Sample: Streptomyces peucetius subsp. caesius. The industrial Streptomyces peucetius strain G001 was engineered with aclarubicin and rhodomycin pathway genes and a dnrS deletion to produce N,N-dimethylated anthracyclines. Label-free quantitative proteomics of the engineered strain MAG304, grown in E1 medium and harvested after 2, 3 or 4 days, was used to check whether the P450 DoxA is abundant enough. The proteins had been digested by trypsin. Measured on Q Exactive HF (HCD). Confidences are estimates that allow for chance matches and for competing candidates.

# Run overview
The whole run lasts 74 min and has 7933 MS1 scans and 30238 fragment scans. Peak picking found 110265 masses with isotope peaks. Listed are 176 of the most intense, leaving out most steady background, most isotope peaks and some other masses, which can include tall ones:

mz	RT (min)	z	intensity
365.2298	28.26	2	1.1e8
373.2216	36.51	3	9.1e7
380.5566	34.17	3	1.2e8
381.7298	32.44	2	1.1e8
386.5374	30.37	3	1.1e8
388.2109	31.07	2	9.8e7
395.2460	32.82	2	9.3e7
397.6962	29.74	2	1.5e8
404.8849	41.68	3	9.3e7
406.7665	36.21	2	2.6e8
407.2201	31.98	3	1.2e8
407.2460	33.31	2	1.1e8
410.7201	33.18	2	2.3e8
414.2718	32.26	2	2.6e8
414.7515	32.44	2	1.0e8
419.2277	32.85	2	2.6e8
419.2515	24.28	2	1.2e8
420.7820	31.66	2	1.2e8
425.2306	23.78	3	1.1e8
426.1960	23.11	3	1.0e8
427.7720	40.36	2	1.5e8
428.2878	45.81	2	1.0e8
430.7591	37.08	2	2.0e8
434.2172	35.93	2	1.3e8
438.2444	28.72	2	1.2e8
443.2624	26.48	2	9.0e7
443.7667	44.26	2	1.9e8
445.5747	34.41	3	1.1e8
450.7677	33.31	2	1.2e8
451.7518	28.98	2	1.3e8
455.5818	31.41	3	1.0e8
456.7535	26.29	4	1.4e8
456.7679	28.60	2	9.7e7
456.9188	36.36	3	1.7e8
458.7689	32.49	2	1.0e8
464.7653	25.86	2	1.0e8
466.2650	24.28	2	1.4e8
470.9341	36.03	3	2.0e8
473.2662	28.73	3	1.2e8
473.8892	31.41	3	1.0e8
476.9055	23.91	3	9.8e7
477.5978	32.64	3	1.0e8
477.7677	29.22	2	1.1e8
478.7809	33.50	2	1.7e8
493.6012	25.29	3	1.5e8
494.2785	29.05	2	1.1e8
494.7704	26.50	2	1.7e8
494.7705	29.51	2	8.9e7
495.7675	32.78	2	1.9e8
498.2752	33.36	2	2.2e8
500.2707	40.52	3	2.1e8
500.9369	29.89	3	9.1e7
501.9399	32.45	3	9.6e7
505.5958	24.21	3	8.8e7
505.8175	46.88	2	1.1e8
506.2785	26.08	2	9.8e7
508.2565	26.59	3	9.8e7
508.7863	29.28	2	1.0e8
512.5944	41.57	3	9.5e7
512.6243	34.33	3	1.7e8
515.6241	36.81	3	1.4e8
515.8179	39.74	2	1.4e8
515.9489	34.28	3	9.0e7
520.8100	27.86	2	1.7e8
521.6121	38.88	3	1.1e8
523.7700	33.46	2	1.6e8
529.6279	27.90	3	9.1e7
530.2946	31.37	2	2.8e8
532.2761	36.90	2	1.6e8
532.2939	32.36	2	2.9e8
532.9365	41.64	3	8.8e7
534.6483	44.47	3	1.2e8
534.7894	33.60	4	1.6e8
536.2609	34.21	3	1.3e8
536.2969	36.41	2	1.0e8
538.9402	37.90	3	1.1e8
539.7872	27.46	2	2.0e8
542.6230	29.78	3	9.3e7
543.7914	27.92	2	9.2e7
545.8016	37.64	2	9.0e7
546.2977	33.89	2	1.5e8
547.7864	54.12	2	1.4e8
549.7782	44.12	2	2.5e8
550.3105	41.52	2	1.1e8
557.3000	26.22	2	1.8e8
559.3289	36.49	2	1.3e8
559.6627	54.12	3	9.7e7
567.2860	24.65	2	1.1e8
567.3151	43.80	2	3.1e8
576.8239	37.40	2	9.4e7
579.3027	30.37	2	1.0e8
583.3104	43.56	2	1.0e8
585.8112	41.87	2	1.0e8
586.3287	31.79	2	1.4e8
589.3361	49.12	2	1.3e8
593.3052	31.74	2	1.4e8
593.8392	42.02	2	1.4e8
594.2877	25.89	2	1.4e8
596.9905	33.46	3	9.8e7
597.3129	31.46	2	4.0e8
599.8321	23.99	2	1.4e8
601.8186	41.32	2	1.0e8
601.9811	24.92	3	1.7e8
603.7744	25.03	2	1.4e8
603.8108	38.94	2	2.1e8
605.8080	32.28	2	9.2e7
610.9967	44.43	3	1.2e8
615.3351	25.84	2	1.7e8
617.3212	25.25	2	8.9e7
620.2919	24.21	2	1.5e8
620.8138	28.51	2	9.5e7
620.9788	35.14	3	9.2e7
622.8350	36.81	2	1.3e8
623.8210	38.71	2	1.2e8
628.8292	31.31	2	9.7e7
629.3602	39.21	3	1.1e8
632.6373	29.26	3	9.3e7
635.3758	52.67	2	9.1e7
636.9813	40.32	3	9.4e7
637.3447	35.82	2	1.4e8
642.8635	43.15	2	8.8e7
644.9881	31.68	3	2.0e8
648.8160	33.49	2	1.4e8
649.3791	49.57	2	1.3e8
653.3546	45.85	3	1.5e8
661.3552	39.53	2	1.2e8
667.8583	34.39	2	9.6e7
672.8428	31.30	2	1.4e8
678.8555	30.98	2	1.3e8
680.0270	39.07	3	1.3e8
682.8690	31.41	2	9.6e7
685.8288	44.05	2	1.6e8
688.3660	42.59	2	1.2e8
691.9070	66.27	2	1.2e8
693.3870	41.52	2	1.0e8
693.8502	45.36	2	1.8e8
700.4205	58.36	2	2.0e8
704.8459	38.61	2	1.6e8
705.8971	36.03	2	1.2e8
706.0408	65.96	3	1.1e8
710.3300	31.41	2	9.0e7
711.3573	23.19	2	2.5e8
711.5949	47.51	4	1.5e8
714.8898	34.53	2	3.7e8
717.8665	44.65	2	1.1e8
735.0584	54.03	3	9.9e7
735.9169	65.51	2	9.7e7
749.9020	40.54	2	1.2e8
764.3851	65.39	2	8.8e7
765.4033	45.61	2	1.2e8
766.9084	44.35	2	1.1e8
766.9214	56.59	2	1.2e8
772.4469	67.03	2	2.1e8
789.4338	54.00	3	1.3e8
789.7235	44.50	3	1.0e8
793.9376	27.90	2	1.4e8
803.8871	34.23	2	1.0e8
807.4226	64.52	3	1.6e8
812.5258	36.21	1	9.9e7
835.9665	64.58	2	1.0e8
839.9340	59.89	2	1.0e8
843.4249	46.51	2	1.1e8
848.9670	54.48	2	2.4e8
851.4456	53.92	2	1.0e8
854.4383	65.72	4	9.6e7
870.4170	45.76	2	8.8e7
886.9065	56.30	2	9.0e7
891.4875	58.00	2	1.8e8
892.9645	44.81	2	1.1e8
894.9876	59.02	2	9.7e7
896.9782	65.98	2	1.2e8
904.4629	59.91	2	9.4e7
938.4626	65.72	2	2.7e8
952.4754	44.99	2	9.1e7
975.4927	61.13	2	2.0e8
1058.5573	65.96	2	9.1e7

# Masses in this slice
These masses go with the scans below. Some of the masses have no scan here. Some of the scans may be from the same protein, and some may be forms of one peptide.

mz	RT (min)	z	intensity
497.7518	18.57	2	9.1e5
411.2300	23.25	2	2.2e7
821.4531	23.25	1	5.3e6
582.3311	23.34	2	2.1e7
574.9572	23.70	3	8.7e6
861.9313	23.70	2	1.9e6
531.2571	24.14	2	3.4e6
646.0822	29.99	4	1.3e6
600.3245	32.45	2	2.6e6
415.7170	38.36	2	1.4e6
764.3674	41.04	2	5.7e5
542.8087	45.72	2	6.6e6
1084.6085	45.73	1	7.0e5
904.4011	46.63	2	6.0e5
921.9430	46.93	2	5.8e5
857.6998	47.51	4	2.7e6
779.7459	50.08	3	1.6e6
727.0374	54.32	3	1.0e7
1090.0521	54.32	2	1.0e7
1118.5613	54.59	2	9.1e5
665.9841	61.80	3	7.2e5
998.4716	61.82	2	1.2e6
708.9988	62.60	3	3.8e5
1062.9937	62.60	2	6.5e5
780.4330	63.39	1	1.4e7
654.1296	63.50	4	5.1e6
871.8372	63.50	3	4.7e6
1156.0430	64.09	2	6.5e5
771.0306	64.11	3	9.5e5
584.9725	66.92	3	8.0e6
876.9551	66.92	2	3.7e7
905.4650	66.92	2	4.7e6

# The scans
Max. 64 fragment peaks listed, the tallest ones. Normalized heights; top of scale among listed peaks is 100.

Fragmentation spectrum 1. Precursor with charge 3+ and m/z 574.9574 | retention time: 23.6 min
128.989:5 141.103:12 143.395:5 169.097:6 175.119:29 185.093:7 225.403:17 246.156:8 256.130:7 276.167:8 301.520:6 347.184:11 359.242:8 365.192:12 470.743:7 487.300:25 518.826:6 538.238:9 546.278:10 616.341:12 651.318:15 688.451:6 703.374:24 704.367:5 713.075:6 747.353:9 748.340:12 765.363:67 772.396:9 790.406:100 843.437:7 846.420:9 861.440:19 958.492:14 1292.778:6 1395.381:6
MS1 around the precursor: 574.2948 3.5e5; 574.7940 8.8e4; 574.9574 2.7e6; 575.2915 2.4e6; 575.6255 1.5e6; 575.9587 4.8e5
Peptide candidates:
1) NLHTGQNPASSEQLAR 0.99
Ions assigned: y7 790.406, b7 765.363, y1 175.119, y4 487.300, y6 703.374, y8 861.440, b6 651.318, y9 958.492, b3 365.192, b7-NH3 748.340, int PA-CO 141.103, y5 616.341, b3-H2O 347.184, b7-H2O 747.353, y7-H2O 772.396, y2 246.156, y3 359.242, int PAS 256.130, y9-H2O^2+ 470.743, y8-H2O 843.437, int PA 169.097

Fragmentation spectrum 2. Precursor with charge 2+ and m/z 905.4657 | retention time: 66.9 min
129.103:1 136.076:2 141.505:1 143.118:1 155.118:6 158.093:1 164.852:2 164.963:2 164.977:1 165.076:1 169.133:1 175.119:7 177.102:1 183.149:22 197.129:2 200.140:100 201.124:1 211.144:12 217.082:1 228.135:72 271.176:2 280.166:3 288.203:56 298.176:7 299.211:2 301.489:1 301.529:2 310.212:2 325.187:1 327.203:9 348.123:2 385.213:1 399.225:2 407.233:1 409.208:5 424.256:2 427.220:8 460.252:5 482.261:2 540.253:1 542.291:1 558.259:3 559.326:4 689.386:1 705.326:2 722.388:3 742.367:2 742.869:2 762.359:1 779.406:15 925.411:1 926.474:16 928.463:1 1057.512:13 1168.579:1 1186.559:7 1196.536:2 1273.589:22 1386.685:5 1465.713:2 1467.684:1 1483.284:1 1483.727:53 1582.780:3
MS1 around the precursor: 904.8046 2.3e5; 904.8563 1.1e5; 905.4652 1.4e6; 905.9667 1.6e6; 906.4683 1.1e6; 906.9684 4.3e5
Peptide candidates:
1) [Carbamidomethyl]-GLVPLSEMFGYVGDLR 0.70
Ions assigned: a2 200.140, b2 228.135, y2 288.203, y13 1483.727, y11 1273.589, int PL-CO 183.149, y8 926.474, y7 779.406, y9 1057.512, int PL 211.144, b3 327.203, int PLSE 427.220, int PLS 298.176, y10 1186.559, y1 175.119, y4 460.252, y12 1386.685, y5 559.326, int PLSEM 558.259, y6 722.388, int PLS-H2O 280.166, y13^2+ 13C 742.869, y13^2+ 742.367, int SEM 348.123, y13-H2O 1465.713, immonium Y 136.076, int PLSEMF 705.326, int VP 197.129, y2-NH3 271.176, int LVP 310.212, a3 299.211, b4 424.256, int SE 217.082, int LS 201.124, int VP-CO 169.133, y5-NH3 542.291, y1-NH3 158.093

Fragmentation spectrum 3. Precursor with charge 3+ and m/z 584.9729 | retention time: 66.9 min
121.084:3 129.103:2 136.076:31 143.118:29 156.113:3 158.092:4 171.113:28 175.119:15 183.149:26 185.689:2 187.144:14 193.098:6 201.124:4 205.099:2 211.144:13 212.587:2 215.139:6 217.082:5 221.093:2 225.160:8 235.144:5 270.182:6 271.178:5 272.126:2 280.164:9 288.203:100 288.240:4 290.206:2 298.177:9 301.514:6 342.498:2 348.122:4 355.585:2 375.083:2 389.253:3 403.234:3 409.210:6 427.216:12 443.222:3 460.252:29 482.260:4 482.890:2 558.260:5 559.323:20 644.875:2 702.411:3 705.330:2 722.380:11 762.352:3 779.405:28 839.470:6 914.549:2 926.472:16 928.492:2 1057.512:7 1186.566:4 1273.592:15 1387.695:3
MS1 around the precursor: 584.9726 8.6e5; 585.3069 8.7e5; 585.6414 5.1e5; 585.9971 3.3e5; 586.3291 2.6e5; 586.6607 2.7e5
Peptide candidates:
1) GLVPLSEMFGYVGDLR 0.99
Ions assigned: y2 288.203, immonium Y 136.076, a2 143.118, y4 460.252, b2 171.113, y7 779.405, int PL-CO 183.149, y5 559.323, y8 926.472, y11 1273.592, y1 175.119, int PL 211.144, int PLSE 427.216, y6 722.380, int PLS 298.177, y5^2+ 280.164, y9 1057.512, int GY-CO 193.098, b3 270.182, int PLSEM 558.260, int SE 217.082, y2-NH3 271.178, int SEM 348.122, y1-NH3 158.092, y10 1186.566, int LS 201.124, y4-NH3 443.222, y3 403.234, int VGD 272.126, int GY 221.093, int PLSEMF 705.330, int FG 205.099

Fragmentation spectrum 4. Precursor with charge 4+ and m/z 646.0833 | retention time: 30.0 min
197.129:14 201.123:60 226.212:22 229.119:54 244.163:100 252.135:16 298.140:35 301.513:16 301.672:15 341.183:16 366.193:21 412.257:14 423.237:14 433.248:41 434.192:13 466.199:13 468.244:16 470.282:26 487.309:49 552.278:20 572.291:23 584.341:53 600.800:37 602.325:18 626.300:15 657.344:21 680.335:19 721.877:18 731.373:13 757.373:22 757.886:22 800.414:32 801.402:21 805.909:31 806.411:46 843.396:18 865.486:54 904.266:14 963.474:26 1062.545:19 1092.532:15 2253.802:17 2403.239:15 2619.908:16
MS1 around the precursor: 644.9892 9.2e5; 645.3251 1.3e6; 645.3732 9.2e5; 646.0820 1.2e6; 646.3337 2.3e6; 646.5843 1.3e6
Peptide candidates:
1) LTAHEQYKPAEIGPTVDEN[Deamidated]GVRR 0.99
Ions assigned: int TV 201.123, y4 487.309, y15^2+ 13C 806.411, y11^2+ 600.800, int PAE 298.140, y15^2+ 805.909, y4-NH3 470.282, y10^2+ 572.291, y6^2+ 366.193, y12^2+ 657.344, b5 552.278, b6 680.335, b7 843.396, int PAEIG 468.244, y5^2+ 301.672, b11-NH3^2+ 626.300, b4 423.237, b2-H2O 197.129, y6 731.373

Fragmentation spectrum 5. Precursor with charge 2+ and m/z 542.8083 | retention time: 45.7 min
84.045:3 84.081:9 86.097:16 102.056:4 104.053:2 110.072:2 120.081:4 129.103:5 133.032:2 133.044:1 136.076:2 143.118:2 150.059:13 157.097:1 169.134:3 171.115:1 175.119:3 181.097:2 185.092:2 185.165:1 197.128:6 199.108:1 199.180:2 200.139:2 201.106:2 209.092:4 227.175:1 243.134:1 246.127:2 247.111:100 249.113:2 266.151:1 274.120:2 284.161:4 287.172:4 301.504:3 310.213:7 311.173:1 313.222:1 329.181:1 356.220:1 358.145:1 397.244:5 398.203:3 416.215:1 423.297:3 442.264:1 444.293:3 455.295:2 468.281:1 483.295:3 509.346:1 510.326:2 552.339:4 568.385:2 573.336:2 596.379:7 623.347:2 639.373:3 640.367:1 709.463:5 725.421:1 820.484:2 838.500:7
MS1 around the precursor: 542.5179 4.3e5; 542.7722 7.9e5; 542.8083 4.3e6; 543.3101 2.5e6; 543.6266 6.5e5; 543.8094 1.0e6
Peptide candidates:
1) KASPVLLEPM 0.99
Ions assigned: y2 247.111, immonium L/I 86.097, y1 150.059, immonium K-NH3 84.081, int PVL 310.213, b6 596.379, b8 838.500, int PV 197.128, b7 709.463, int SPVL 397.244, b3 287.172, int SPV 284.161, immonium E 102.056, int PVLLE 552.339, immonium E-H2O 84.045, int PV-CO 169.134, b5 483.295, int PVLL 423.297, int LL-CO 199.180, immonium M 104.053, int SP 185.092, a5 455.295, b2 200.139, b8-H2O 820.484, a6 568.385, int SP-CO 157.097, int SPV-H2O 266.151, int LL 227.175, y3-H2O 358.145, int LLE 356.220, b9^2+ 468.281, int LE 243.134

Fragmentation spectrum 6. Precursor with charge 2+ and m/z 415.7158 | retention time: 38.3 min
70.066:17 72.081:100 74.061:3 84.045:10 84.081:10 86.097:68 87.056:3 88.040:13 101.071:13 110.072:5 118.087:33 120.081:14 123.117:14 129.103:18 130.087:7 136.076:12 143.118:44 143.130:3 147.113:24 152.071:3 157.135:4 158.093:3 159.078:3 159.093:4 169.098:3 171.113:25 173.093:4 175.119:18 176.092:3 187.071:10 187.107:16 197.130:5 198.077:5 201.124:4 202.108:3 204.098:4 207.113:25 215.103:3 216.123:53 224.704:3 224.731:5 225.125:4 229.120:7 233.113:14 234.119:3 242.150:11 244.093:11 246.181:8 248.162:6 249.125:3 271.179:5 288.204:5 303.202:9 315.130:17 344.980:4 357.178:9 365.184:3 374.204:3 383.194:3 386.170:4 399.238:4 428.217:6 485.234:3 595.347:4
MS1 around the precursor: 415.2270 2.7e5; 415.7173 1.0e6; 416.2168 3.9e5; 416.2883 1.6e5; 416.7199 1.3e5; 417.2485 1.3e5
Peptide candidates:
1) AVADQLDV 0.98
Ions assigned: immonium V 72.081, immonium L/I 86.097, a2 143.118, y1 118.087, b2 171.113, int ADQ 315.130, y2 233.113, immonium D 88.040, immonium Q 101.071, b3 242.150, int DQ 244.093, immonium Q-NH3 84.045, int AD 187.071, b4 357.178, int LD 229.120, int ADQL 428.217, int LD-CO 201.124, b5 485.234, y2-H2O 215.103

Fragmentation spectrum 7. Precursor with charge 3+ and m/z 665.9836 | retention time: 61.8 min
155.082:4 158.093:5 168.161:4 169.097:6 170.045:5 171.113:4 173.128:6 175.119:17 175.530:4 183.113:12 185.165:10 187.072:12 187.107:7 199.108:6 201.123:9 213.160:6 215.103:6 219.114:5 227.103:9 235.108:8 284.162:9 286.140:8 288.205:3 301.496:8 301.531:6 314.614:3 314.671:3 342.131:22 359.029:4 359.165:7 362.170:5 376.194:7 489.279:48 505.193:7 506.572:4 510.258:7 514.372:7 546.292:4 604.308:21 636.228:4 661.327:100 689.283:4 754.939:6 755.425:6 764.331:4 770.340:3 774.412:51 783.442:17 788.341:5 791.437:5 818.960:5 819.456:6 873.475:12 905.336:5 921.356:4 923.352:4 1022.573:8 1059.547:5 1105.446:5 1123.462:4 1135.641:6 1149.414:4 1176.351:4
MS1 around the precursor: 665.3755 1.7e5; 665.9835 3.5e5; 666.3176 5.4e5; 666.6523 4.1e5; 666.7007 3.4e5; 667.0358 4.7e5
Peptide candidates:
1) VTTPEDYMGEVIGDINSR 0.99
Ions assigned: y6 661.327, y7 774.412, y4 489.279, int PED 342.131, y5 604.308, y1 175.119, int GE 187.072, b2-H2O 183.113, y8 873.475, int VI-CO 185.165, int PE 227.103, b2 201.123, b3-H2O 284.162, int GEV 286.140, y3 376.194, y3-NH3 359.165, int PEDY 505.193, b5-H2O 510.258, a2 173.128, int VI 213.160, int TP 199.108, b10-H2O 1105.446, y10 1059.547, b7-H2O 788.341, y1-NH3 158.093, b10 1123.462, int IG 171.113

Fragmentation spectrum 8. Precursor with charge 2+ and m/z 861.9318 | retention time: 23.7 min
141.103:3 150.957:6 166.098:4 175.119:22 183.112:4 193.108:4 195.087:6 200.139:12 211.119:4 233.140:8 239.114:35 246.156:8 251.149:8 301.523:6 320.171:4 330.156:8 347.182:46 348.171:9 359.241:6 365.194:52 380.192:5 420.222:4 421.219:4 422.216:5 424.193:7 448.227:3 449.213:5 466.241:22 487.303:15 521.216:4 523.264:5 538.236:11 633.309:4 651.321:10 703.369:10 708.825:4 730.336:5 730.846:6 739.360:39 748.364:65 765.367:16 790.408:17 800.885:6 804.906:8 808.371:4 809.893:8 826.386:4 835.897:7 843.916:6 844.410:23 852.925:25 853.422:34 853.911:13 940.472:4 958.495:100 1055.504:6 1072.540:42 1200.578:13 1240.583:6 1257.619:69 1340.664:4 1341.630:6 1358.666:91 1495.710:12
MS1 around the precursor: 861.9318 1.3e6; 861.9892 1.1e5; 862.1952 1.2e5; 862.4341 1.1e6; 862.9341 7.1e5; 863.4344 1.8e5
The same neutral mass as scan 1, in a different charge state and at about the same time. The peaks in common include that scan's b7, y1, y2, y3, y4, y6, y7 and y9.
Peptide candidates:
1) NLHTGQNPASSEQLAR 0.99
Ions assigned: y9 958.495, y13 1358.666, y12 1257.619, y14^2+ 748.364, b3 365.194, b3-H2O 347.182, y10 1072.540, b14^2+ 739.360, int HT 239.114, precursor-NH3^2+ 853.422, precursor-H2O^2+ 852.925, b8-H2O 844.410, b4 466.241, y1 175.119, y7 790.408, b7 765.367, y4 487.303, y11 1200.578, a2 200.139, y14 1495.710, y6 703.369, b6 651.321, b3-NH3 348.171, int LH 251.149, y2 246.156, y15^2+ 804.906, int HTGQ 424.193, b14-NH3^2+ 730.846, y10-NH3 1055.504, y13-NH3 1341.630, y12-NH3 1240.583, y3 359.241, b5 523.264, b4-NH3 449.213, y8-H2O^2+ 422.216, y13-H2O 1340.664, b6-H2O 633.309, y9-H2O 940.472, int HT-CO 211.119, b4-H2O 448.227

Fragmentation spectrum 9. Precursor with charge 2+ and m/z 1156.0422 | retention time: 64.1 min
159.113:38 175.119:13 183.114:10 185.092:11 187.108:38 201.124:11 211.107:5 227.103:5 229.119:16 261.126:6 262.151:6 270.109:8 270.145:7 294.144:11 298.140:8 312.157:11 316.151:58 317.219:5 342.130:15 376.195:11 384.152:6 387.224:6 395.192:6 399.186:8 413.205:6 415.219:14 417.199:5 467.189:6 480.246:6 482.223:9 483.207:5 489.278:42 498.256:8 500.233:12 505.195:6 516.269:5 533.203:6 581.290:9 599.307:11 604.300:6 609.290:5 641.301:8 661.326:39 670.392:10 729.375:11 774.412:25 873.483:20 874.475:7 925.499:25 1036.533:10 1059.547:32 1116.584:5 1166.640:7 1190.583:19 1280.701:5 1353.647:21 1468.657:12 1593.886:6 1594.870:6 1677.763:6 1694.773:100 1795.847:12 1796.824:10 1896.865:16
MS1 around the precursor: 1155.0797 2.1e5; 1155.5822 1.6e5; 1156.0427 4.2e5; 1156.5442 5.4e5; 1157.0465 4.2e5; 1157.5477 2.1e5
Against scan 7, the neutral mass is about 315.14 Da heavier. The peaks in common include that scan's y1, y3, y4, y5, y6, y7, y8 and y10. Moved by the same mass: scan 7's b2 to 516.269 (b5 here).
Peptide candidates:
1) SVEVTTPEDYMGEVIGDINSR 0.99
Ions assigned: y15 1694.773, b3 316.151, y4 489.278, y6 661.326, b2 187.108, a2 159.113, y10 1059.547, y7 774.412, y12 1353.647, y8 873.483, y11 1190.583, y17 1896.865, int VE 229.119, int PED 342.130, b4 415.219, y1 175.119, y3 376.195, int VT 201.124, b6-H2O 599.307, int VT-H2O 183.114, b3-H2O 298.140, b5-H2O 498.256, y2 262.151, y5 604.300, a4 387.224, int PEDY 505.195, b5 516.269, int PE 227.103, int VE-H2O 211.107

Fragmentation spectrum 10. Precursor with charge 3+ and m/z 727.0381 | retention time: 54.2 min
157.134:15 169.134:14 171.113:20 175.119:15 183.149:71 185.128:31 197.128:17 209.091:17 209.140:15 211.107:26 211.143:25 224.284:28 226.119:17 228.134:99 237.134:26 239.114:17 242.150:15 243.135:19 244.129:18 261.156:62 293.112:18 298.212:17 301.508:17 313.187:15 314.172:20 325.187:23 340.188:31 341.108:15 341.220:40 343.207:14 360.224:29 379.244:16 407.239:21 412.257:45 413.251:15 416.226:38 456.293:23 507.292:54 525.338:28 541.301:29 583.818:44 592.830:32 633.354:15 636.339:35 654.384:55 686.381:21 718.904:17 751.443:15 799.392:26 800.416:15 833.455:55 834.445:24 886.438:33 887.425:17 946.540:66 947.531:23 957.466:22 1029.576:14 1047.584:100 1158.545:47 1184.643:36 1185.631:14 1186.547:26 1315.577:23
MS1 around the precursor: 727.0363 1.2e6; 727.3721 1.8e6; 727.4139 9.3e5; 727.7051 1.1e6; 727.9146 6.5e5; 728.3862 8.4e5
Peptide candidates:
1) VQIAIEPIEGGDASYEFVNK 0.99
Ions assigned: b2 228.134, y2 261.156, b6 654.384, y4 507.292, b4 412.257, b3 341.220, y5 636.339, y7 886.438, int IEP 340.188, y3 360.224, b5 525.338, y11 1186.547, b2-NH3 211.107, y6 799.392, y12 1315.577, y8 957.466, int AIE 314.172, y2-NH3 244.129, int IAI 298.212, b7 751.443, int QIA 313.187
Likely co-fragmented peptide: GIVHTLFTEIAPR/2 at m/z 727.41, with b2 171.113, y1 175.119, y3 343.207, b4 407.239, y4 456.293, y6 686.381, y7 833.455, y8 946.540, y9 1047.584, y10 1184.643

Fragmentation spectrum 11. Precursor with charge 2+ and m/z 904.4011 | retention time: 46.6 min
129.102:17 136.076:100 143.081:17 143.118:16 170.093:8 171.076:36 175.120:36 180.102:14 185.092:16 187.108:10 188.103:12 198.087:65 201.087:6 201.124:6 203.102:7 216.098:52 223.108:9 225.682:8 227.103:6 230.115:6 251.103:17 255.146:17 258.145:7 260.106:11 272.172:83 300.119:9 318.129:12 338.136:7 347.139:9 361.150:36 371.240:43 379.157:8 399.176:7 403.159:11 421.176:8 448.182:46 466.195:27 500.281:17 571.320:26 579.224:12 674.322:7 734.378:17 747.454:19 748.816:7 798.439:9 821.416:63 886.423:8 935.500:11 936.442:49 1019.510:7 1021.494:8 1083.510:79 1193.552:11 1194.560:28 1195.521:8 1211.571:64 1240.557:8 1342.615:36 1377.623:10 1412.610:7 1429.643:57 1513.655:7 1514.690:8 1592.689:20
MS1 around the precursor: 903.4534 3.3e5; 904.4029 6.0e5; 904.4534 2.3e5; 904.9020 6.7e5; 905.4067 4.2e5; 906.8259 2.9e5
Peptide candidates:
1) [Carbamidomethyl]-ASYSMQFDSYAEVPR 0.75
Ions assigned: immonium Y 136.076, y2 272.172, y9 1083.510, b2-H2O 198.087, y10 1211.571, y7 821.416, y12 1429.643, b2 216.098, y8 936.442, b4-H2O 448.182, y3 371.240, y11 1342.615, b3-H2O 361.150, y1 175.120, b4 466.195, y5 571.320, y2-NH3 255.146, y6 734.378, y4 500.281, int SY 251.103, a2 188.103, b5-H2O 579.224, int MQ 260.106, y10-H2O 1193.552, int SY-CO 223.108, int SMQ 347.139, b3 379.157, int SYS 338.136, y12-NH3 1412.610, int AE 201.087

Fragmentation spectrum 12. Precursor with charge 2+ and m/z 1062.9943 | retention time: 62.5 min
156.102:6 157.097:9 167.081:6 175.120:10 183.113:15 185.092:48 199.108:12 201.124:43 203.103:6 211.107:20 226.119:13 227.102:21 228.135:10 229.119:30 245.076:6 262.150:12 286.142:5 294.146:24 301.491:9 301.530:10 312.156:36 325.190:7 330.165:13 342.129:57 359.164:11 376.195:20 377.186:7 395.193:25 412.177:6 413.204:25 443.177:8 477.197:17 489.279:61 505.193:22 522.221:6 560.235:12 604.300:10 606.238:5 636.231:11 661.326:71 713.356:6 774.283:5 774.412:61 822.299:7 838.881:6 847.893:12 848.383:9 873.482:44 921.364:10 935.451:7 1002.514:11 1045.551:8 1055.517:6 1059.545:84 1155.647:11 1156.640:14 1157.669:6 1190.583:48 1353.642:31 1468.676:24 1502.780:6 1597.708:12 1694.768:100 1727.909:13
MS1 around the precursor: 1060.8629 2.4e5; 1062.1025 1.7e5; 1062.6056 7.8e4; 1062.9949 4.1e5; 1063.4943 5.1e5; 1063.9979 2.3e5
Against scan 7, this peptide measures about 129.05 Da heavier. Shared peaks include that scan's y1, y3, y4, y5, y6, y7, y8 and y10. Moved by the same mass: that scan's b2 to 330.165 (b3 here).
Peptide candidates:
1) EVTTPEDYMGEVIGDINSR 0.99
Ions assigned: y15 1694.768, y10 1059.545, y6 661.326, y7 774.412, y4 489.279, int PED 342.129, int TT-H2O 185.092, y11 1190.583, y8 873.482, a2 201.124, b3-H2O 312.156, y12 1353.642, b2 229.119, b4-H2O 413.204, y13 1468.676, int PEDY 505.193, int PE 227.102, b2-H2O 211.107, y3 376.195, b3 330.165, y14 1597.708, y15^2+ 847.893, int TP 199.108, y2 262.150, int PEDYM 636.231, y9 1002.514, y3-NH3 359.164, y1 175.120, int IN 228.135, y5 604.300, int TPED 443.177, int TT 203.103, int ED 245.076, y15-H2O^2+ 838.881, int GEV 286.142

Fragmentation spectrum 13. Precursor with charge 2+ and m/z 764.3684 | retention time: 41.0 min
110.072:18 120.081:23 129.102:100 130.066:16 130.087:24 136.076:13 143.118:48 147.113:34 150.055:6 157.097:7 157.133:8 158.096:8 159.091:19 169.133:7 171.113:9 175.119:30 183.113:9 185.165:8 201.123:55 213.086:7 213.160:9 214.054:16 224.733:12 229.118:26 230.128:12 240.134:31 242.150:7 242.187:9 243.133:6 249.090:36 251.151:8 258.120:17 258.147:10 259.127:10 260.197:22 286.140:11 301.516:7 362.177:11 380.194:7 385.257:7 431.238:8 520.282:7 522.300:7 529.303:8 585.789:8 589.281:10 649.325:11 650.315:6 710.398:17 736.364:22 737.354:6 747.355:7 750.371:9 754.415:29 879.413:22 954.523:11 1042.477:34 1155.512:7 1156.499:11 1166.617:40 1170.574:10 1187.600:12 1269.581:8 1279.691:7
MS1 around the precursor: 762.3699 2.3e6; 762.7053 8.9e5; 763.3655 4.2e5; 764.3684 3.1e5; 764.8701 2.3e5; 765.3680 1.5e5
Peptide candidates:
1) DLEKYETEMELK 0.99
Ions assigned: y1-H2O 129.102, a2 201.123, y8 1042.477, y1 147.113, b2 229.118, y1-NH3 130.087, y2 260.197, b7 879.413, immonium Y 136.076, b5 649.325, y9 1170.574, y2-H2O 242.187, y6 750.371, y9^2+ 585.789, y4 520.282, y10^2+ 650.315

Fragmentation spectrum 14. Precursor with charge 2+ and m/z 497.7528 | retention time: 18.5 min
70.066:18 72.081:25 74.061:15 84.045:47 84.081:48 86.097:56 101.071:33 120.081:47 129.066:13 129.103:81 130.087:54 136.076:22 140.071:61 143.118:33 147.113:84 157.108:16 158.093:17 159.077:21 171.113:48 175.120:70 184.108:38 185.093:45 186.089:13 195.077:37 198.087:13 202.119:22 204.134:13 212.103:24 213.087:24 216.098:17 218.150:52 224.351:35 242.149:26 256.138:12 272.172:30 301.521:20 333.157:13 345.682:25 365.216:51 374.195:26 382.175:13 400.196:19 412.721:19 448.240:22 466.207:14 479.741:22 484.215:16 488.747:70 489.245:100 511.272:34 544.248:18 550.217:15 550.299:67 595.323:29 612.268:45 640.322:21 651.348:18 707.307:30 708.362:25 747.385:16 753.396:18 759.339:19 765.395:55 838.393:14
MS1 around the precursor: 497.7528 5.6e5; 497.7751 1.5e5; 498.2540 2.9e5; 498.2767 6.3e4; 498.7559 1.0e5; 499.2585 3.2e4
Peptide candidates:
1) QTGGTGQFAK 0.99
Ions assigned: precursor-NH3^2+ 489.245, y1 147.113, y1-H2O 129.103, precursor-H2O^2+ 488.747, y5 550.299, y8 765.395, y1-NH3 130.087, y2 218.150, y3 365.216, immonium K-NH3 84.081, immonium F 120.081, immonium Q-NH3 84.045, b7-H2O 612.268, a1 101.071, y8-H2O^2+ 374.195, y7 708.362, y7-H2O^2+ 345.682, b2-NH3 213.087, b2-H2O 212.103, a2 202.119, int TG 159.077, b8-H2O 759.339, y6 651.348, int GQ-CO 158.093, int TGG 216.098, y8-H2O 747.385, b6-H2O 484.215, immonium T 74.061, int GQF 333.157, int TGG-H2O 198.087, int GQ 186.089

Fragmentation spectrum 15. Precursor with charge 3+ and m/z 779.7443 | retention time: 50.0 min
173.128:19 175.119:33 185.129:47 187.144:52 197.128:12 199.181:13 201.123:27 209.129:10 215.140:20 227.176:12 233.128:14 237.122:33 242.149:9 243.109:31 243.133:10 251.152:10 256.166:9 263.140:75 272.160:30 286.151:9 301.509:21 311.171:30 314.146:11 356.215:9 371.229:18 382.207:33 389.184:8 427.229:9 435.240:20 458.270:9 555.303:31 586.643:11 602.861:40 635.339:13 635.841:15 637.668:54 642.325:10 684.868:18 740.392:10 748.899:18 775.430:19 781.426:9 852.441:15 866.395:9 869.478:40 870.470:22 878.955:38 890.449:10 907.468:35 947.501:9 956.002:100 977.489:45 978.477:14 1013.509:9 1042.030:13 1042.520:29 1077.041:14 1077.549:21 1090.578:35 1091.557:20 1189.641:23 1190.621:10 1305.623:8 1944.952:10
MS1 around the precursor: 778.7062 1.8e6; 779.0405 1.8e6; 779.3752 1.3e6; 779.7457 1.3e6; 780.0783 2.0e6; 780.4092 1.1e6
Peptide candidates:
1) ALAGNPGPYQVITADGTRPPWR 0.99
Ions assigned: y17^2+ 956.002, b2 185.129, y7 869.478, y15^2+ 878.955, y16^2+ 907.468, y1 175.119, y4 555.303, int AGN 243.109, y20^2+ 13C 1077.549, y7^2+ 435.240, y12^2+ 684.868, y13^2+ 748.899, y11^2+ 13C 635.841, y7-NH3 852.441, y20^2+ 1077.041, y11^2+ 635.339, int PGPYQV 642.325, y13-NH3^2+ 740.392, int LAG 242.149, b3 256.166, b5 427.229, int PYQ 389.184
Likely co-fragmented peptide: TVAVVLSDGETVLTR/2 at m/z 780.44, with b2 201.123, b3 272.160, b4 371.229, y7 775.430, y9 977.489, y10 1090.578, y11 1189.641

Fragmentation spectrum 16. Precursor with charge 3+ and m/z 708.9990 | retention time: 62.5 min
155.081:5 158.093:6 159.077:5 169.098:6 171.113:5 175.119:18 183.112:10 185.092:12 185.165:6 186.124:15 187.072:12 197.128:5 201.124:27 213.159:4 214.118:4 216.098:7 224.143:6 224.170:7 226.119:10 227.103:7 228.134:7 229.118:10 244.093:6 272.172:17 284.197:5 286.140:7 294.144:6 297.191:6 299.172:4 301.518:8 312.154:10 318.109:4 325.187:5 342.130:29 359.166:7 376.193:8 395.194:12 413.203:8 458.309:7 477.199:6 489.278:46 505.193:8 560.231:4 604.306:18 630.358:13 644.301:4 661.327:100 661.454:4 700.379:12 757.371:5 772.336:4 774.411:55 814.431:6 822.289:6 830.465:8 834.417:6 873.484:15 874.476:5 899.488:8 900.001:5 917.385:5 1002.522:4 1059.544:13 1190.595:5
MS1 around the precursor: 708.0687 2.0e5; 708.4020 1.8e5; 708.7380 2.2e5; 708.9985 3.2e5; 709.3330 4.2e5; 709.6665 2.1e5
Same neutral mass as scan 12, at another charge and at about the same time. Shared peaks include that scan's y4, y5, y6, y7, y8, y9, y10 and y11.
Peptide candidates:
1) EVTTPEDYMGEVIGDINSR 0.99
Ions assigned: y6 661.327, y7 774.411, y4 489.278, int PED 342.130, a2 201.124, y5 604.306, y1 175.119, y8 873.484, y10 1059.544, int GE 187.072, b3-H2O 312.154, b2 229.118, int PEDY 505.193, y3 376.193, b4-H2O 413.203, int PE 227.103, int GEV 286.140, y3-NH3 359.166, int IN 228.134, y5-NH3^2+ 294.144, int VI-CO 185.165, y1-NH3 158.093, y11 1190.595, int IG 171.113, int GE-CO 159.077, b8-H2O 917.385, int VI 213.159, y6-NH3 644.301, y9 1002.522, b7 772.336, int MGE 318.109

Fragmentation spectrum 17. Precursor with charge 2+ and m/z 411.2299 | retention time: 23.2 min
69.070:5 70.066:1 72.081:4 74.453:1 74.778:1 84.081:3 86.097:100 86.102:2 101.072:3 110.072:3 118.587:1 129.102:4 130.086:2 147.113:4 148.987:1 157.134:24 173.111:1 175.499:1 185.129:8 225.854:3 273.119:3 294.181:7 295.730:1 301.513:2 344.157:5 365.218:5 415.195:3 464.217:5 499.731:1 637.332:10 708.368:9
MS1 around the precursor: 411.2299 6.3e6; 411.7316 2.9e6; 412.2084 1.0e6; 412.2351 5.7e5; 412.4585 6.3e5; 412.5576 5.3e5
Peptide candidates:
1) IAGSQAFK 0.99
Ions assigned: immonium L/I 86.097, a2 157.134, y6 637.332, y7 708.368, b2 185.129, y2 294.181, y3 365.218, int AGSQ 344.157, y1 147.113, y1-H2O 129.102, immonium Q 101.072, immonium K-NH3 84.081, int GSQ 273.119, y1-NH3 130.086

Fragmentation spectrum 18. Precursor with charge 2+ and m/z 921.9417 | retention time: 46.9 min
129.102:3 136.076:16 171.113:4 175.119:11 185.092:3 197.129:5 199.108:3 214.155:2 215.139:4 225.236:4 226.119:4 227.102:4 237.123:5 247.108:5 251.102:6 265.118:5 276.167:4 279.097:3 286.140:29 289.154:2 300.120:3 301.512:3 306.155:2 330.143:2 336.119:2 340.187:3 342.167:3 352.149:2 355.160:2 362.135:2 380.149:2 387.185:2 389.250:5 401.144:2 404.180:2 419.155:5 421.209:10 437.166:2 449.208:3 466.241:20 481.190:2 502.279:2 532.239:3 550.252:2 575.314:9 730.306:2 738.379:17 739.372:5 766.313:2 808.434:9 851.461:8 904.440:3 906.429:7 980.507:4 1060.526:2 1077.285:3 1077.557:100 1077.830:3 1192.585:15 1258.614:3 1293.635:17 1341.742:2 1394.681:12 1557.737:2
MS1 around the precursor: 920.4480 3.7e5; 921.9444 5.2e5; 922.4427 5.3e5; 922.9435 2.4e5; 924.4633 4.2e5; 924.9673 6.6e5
Peptide candidates:
1) LGDYTTDPEIYGEITR 0.99
Ions assigned: y9 1077.557, b3 286.140, y11 1293.635, y6 738.379, immonium Y 136.076, y10 1192.585, y12 1394.681, y1 175.119, a4 421.209, y5 575.314, y7 851.461, int DY-CO 251.102, int YT-H2O 247.108, int YT 265.118, y3 389.250, int IT-H2O 197.129, int YT-CO 237.123, b2 171.113, y2 276.167, int PE 227.102, int IT 215.139, y8 980.507, int DY 279.097, int PE-CO 199.108, b4 449.208, b5-H2O 532.239, int PEI 340.187, int GDY 336.119, y9-NH3 1060.526, b5 550.252, int DYTT 481.190, int GDYT 437.166, y13 1557.737

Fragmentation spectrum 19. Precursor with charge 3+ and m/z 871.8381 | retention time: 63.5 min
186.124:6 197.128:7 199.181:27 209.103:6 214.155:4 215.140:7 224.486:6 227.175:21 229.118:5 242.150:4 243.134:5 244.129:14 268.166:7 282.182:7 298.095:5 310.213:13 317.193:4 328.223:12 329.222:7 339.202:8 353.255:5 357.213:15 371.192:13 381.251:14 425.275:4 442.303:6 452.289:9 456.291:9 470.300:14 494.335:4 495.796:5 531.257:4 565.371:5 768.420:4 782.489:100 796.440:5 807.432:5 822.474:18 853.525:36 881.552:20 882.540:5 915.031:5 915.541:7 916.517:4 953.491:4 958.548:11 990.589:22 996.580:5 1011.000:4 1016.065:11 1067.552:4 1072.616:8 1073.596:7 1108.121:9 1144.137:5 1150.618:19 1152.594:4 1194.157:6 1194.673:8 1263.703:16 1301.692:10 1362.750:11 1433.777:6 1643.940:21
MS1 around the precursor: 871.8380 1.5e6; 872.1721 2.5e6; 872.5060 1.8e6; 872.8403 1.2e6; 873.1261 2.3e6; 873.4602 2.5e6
Peptide candidates:
1) LLTAALDSGKPLAVLC[Carbamidomethyl]HAPAALLAAR 0.99
Ions assigned: y8 782.489, y9 853.525, a2 199.181, y10 990.589, y16 1643.940, b2 227.175, y11 1150.618, y16^2+ 822.474, y12 1263.703, int LTAA 357.213, b4-H2O 381.251, int TAA 244.129, b5 470.300, b3-H2O 310.213, int AALD 371.192, b3 328.223, y19^2+ 958.548, y20^2+ 1016.065, b5-H2O 452.289, y22^2+ 1108.121, int LT 215.140, int PLA 282.182, int LT-H2O 197.128, int HA 209.103, int GK 186.124, y24^2+ 1194.157, a5 442.303, y24^3+ 796.440, y10^2+ 495.796, y18^2+ 915.031, b6-H2O 565.371, int C[Carbamidomethyl]H 298.095, int LD 229.118, y3 317.193, int PLAVL 494.335, b18^2+ 916.517

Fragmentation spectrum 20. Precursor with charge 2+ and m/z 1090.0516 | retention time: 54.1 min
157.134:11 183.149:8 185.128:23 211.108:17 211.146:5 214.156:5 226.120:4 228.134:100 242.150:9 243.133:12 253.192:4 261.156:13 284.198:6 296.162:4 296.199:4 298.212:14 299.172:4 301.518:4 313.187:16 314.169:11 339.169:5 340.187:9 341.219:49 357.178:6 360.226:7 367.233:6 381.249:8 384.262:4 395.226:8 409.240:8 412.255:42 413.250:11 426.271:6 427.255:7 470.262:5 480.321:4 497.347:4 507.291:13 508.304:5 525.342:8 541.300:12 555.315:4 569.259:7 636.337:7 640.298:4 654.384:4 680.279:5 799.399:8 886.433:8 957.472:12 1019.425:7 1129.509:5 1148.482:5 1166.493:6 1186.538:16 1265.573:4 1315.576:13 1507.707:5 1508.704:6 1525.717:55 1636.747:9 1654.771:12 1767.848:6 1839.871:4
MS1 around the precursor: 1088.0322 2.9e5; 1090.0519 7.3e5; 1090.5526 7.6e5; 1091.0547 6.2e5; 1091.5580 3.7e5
The same neutral mass as scan 10, in a different charge state and at about the same time. Recurring here: that scan's y3, y4, y5, y6, y7, y8, y11 and y12.
Peptide candidates:
1) VQIAIEPIEGGDASYEFVNK 0.99
Ions assigned: b2 228.134, y14 1525.717, b3 341.219, b4 412.255, int IA 185.128, b2-NH3 211.108, y11 1186.538, int QIA 313.187, int IAI 298.212, y4 507.291, y12 1315.576, y2 261.156, int IE 243.133, y8 957.472, y15 1654.771, int AIE 314.169, int IA-CO 157.134, y15-H2O 1636.747, int QI 242.150, int IEP 340.187, b4-NH3 395.226, y7 886.433, b5 525.342, int PI-CO 183.149, y6 799.399, int PIEGGD 569.259, int IAIE 427.255, y5 636.337, y3 360.226, int QIAI 426.271, y14-NH3 1508.704, y16 1767.848, int IEGG 357.178, y10 1129.509, int PI 211.146, int QI-CO 214.156, y14-H2O 1507.707, b6 654.384, a4 384.262, int AIE-H2O 296.162, a5 497.347

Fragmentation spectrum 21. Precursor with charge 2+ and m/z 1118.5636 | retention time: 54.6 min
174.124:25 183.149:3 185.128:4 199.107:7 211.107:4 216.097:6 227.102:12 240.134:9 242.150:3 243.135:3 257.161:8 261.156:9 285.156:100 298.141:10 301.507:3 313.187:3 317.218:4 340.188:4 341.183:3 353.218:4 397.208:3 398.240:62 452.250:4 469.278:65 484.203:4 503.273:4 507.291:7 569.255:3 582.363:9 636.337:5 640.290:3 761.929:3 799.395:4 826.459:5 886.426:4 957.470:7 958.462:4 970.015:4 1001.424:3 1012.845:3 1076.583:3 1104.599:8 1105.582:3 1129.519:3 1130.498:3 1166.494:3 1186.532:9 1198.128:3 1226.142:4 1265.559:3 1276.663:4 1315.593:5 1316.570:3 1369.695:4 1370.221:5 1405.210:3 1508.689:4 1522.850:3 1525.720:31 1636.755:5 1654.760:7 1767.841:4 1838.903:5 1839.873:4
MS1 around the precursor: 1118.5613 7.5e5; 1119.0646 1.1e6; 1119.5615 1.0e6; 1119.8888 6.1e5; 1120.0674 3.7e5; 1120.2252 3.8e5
Relative to scan 10, the neutral mass is about 57.02 Da heavier. Shared peaks include scan 10's y2, y4, y5, y6, y7, y8, y11 and y12. Moved by the same mass: that scan's b2 to 285.156, b3 to 398.240, b4 to 469.278, b5 to 582.363.
Peptide candidates:
1) [Carbamidomethyl]-VQIAIEPIEGGDASYEFVNK 0.75
Ions assigned: b2 285.156, b4 469.278, b3 398.240, y14 1525.720, int EP 227.102, b5 582.363, y11 1186.532, y2 261.156, a2 257.161, y15 1654.760, y4 507.291, y8 957.470, int EP-CO 199.107, y17 1838.903, y5 636.337, y12 1315.593, y15-H2O 1636.755, y6 799.395, y16 1767.841, int IEP 340.188, y14-NH3 1508.689, int IA 185.128, b4-NH3 452.250, y7 886.426, int QI 242.150, int PIEGGD 569.255, int IE 243.135, y10 1129.519, int QIA 313.187, int PIEG 397.208

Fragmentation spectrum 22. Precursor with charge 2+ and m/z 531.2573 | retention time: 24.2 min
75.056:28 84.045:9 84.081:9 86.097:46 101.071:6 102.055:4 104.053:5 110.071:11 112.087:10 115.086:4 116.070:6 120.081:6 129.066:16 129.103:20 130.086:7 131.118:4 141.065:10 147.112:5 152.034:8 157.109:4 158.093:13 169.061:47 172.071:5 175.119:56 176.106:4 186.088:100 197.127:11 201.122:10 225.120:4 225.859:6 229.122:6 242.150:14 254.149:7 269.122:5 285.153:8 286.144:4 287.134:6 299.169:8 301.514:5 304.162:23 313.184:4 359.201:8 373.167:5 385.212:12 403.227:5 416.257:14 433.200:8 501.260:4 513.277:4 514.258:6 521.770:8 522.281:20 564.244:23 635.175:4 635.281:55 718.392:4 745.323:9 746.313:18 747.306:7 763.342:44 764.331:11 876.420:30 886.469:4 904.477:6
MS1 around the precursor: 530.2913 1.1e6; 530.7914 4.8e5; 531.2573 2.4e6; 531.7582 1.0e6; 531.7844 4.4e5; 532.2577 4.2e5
Peptide candidates:
1) GQIQAMEER 0.99
Ions assigned: b2 186.088, y1 175.119, y5 635.281, b2-NH3 169.061, immonium L/I 86.097, y6 763.342, y7 876.420, y4 564.244, y2 304.162, y6-NH3 746.313, int QI 242.150, a2 158.093, immonium R-NH3 112.087, immonium E-H2O 84.045, y6-H2O 745.323, y3 433.200, b3 299.169, y2-NH3 287.134, immonium Q 101.071, immonium M 104.053, y6-H2O^2+ 373.167, int IQA 313.184, y1-H2O 157.109, immonium E 102.055

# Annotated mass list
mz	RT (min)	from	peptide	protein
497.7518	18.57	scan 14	QTGGTGQFAK	fusA
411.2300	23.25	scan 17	IAGSQAFK	fusA
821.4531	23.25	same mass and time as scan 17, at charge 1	IAGSQAFK	fusA
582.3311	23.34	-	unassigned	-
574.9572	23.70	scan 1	NLHTGQNPASSEQLAR	Type 1 glutamine amidotransferase domain-containing protein (A0ABY6IG60)
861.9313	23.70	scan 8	NLHTGQNPASSEQLAR	Type 1 glutamine amidotransferase domain-containing protein (A0ABY6IG60)
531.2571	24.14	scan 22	GQIQAMEER	fusA
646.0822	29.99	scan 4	LTAHEQYKPAEIGPTVDEN[Deamidated]GVRR	-
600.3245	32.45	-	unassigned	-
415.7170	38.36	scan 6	AVADQLDV	-
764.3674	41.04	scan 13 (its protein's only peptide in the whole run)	DLEKYETEMELK	DUF2469 domain-containing protein (A0ABY6IFJ3) (rests on one peptide)
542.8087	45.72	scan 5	KASPVLLEPM	fusA
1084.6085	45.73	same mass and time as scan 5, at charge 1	KASPVLLEPM	fusA
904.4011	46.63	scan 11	[Carbamidomethyl]-ASYSMQFDSYAEVPR (uncertain)	fusA, if the peptide is right
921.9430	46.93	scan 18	LGDYTTDPEIYGEITR	-
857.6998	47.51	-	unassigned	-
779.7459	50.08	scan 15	ALAGNPGPYQVITADGTRPPWR	-
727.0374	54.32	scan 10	VQIAIEPIEGGDASYEFVNK	fusA
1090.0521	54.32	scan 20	VQIAIEPIEGGDASYEFVNK	fusA
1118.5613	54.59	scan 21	[Carbamidomethyl]-VQIAIEPIEGGDASYEFVNK (uncertain)	fusA, if the peptide is right
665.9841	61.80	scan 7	VTTPEDYMGEVIGDINSR	fusA
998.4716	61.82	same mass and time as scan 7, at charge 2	VTTPEDYMGEVIGDINSR	fusA
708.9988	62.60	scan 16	EVTTPEDYMGEVIGDINSR	fusA
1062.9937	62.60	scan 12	EVTTPEDYMGEVIGDINSR	fusA
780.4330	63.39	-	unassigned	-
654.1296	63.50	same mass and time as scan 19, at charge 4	LLTAALDSGKPLAVLC[Carbamidomethyl]HAPAALLAAR	Type 1 glutamine amidotransferase domain-containing protein (A0ABY6IG60)
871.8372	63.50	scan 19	LLTAALDSGKPLAVLC[Carbamidomethyl]HAPAALLAAR	Type 1 glutamine amidotransferase domain-containing protein (A0ABY6IG60)
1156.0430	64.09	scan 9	SVEVTTPEDYMGEVIGDINSR	fusA
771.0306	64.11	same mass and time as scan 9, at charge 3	SVEVTTPEDYMGEVIGDINSR	fusA
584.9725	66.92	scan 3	GLVPLSEMFGYVGDLR	fusA
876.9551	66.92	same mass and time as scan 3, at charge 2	GLVPLSEMFGYVGDLR	fusA
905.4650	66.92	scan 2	[Carbamidomethyl]-GLVPLSEMFGYVGDLR (uncertain)	fusA, if the peptide is right

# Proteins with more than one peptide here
- Scans 1, 8 and 19: 2 peptides of Type 1 glutamine amidotransferase domain-containing protein (OGH68_33940, A0ABY6IG60). These scans cover residues 125-150 and 210-225 of its 234 residues.
- Scans 3, 5, 7, 9, 10, 12, 14, 16, 17, 20 and 22: 9 peptides of Elongation factor G (fusA, A0ABY6IAE1). These scans cover residues 513-542, 598-605, 610-619, 621-641, 643-651 and 659-674 of its 708 residues. Scans 2, 11 and 21 may belong here too.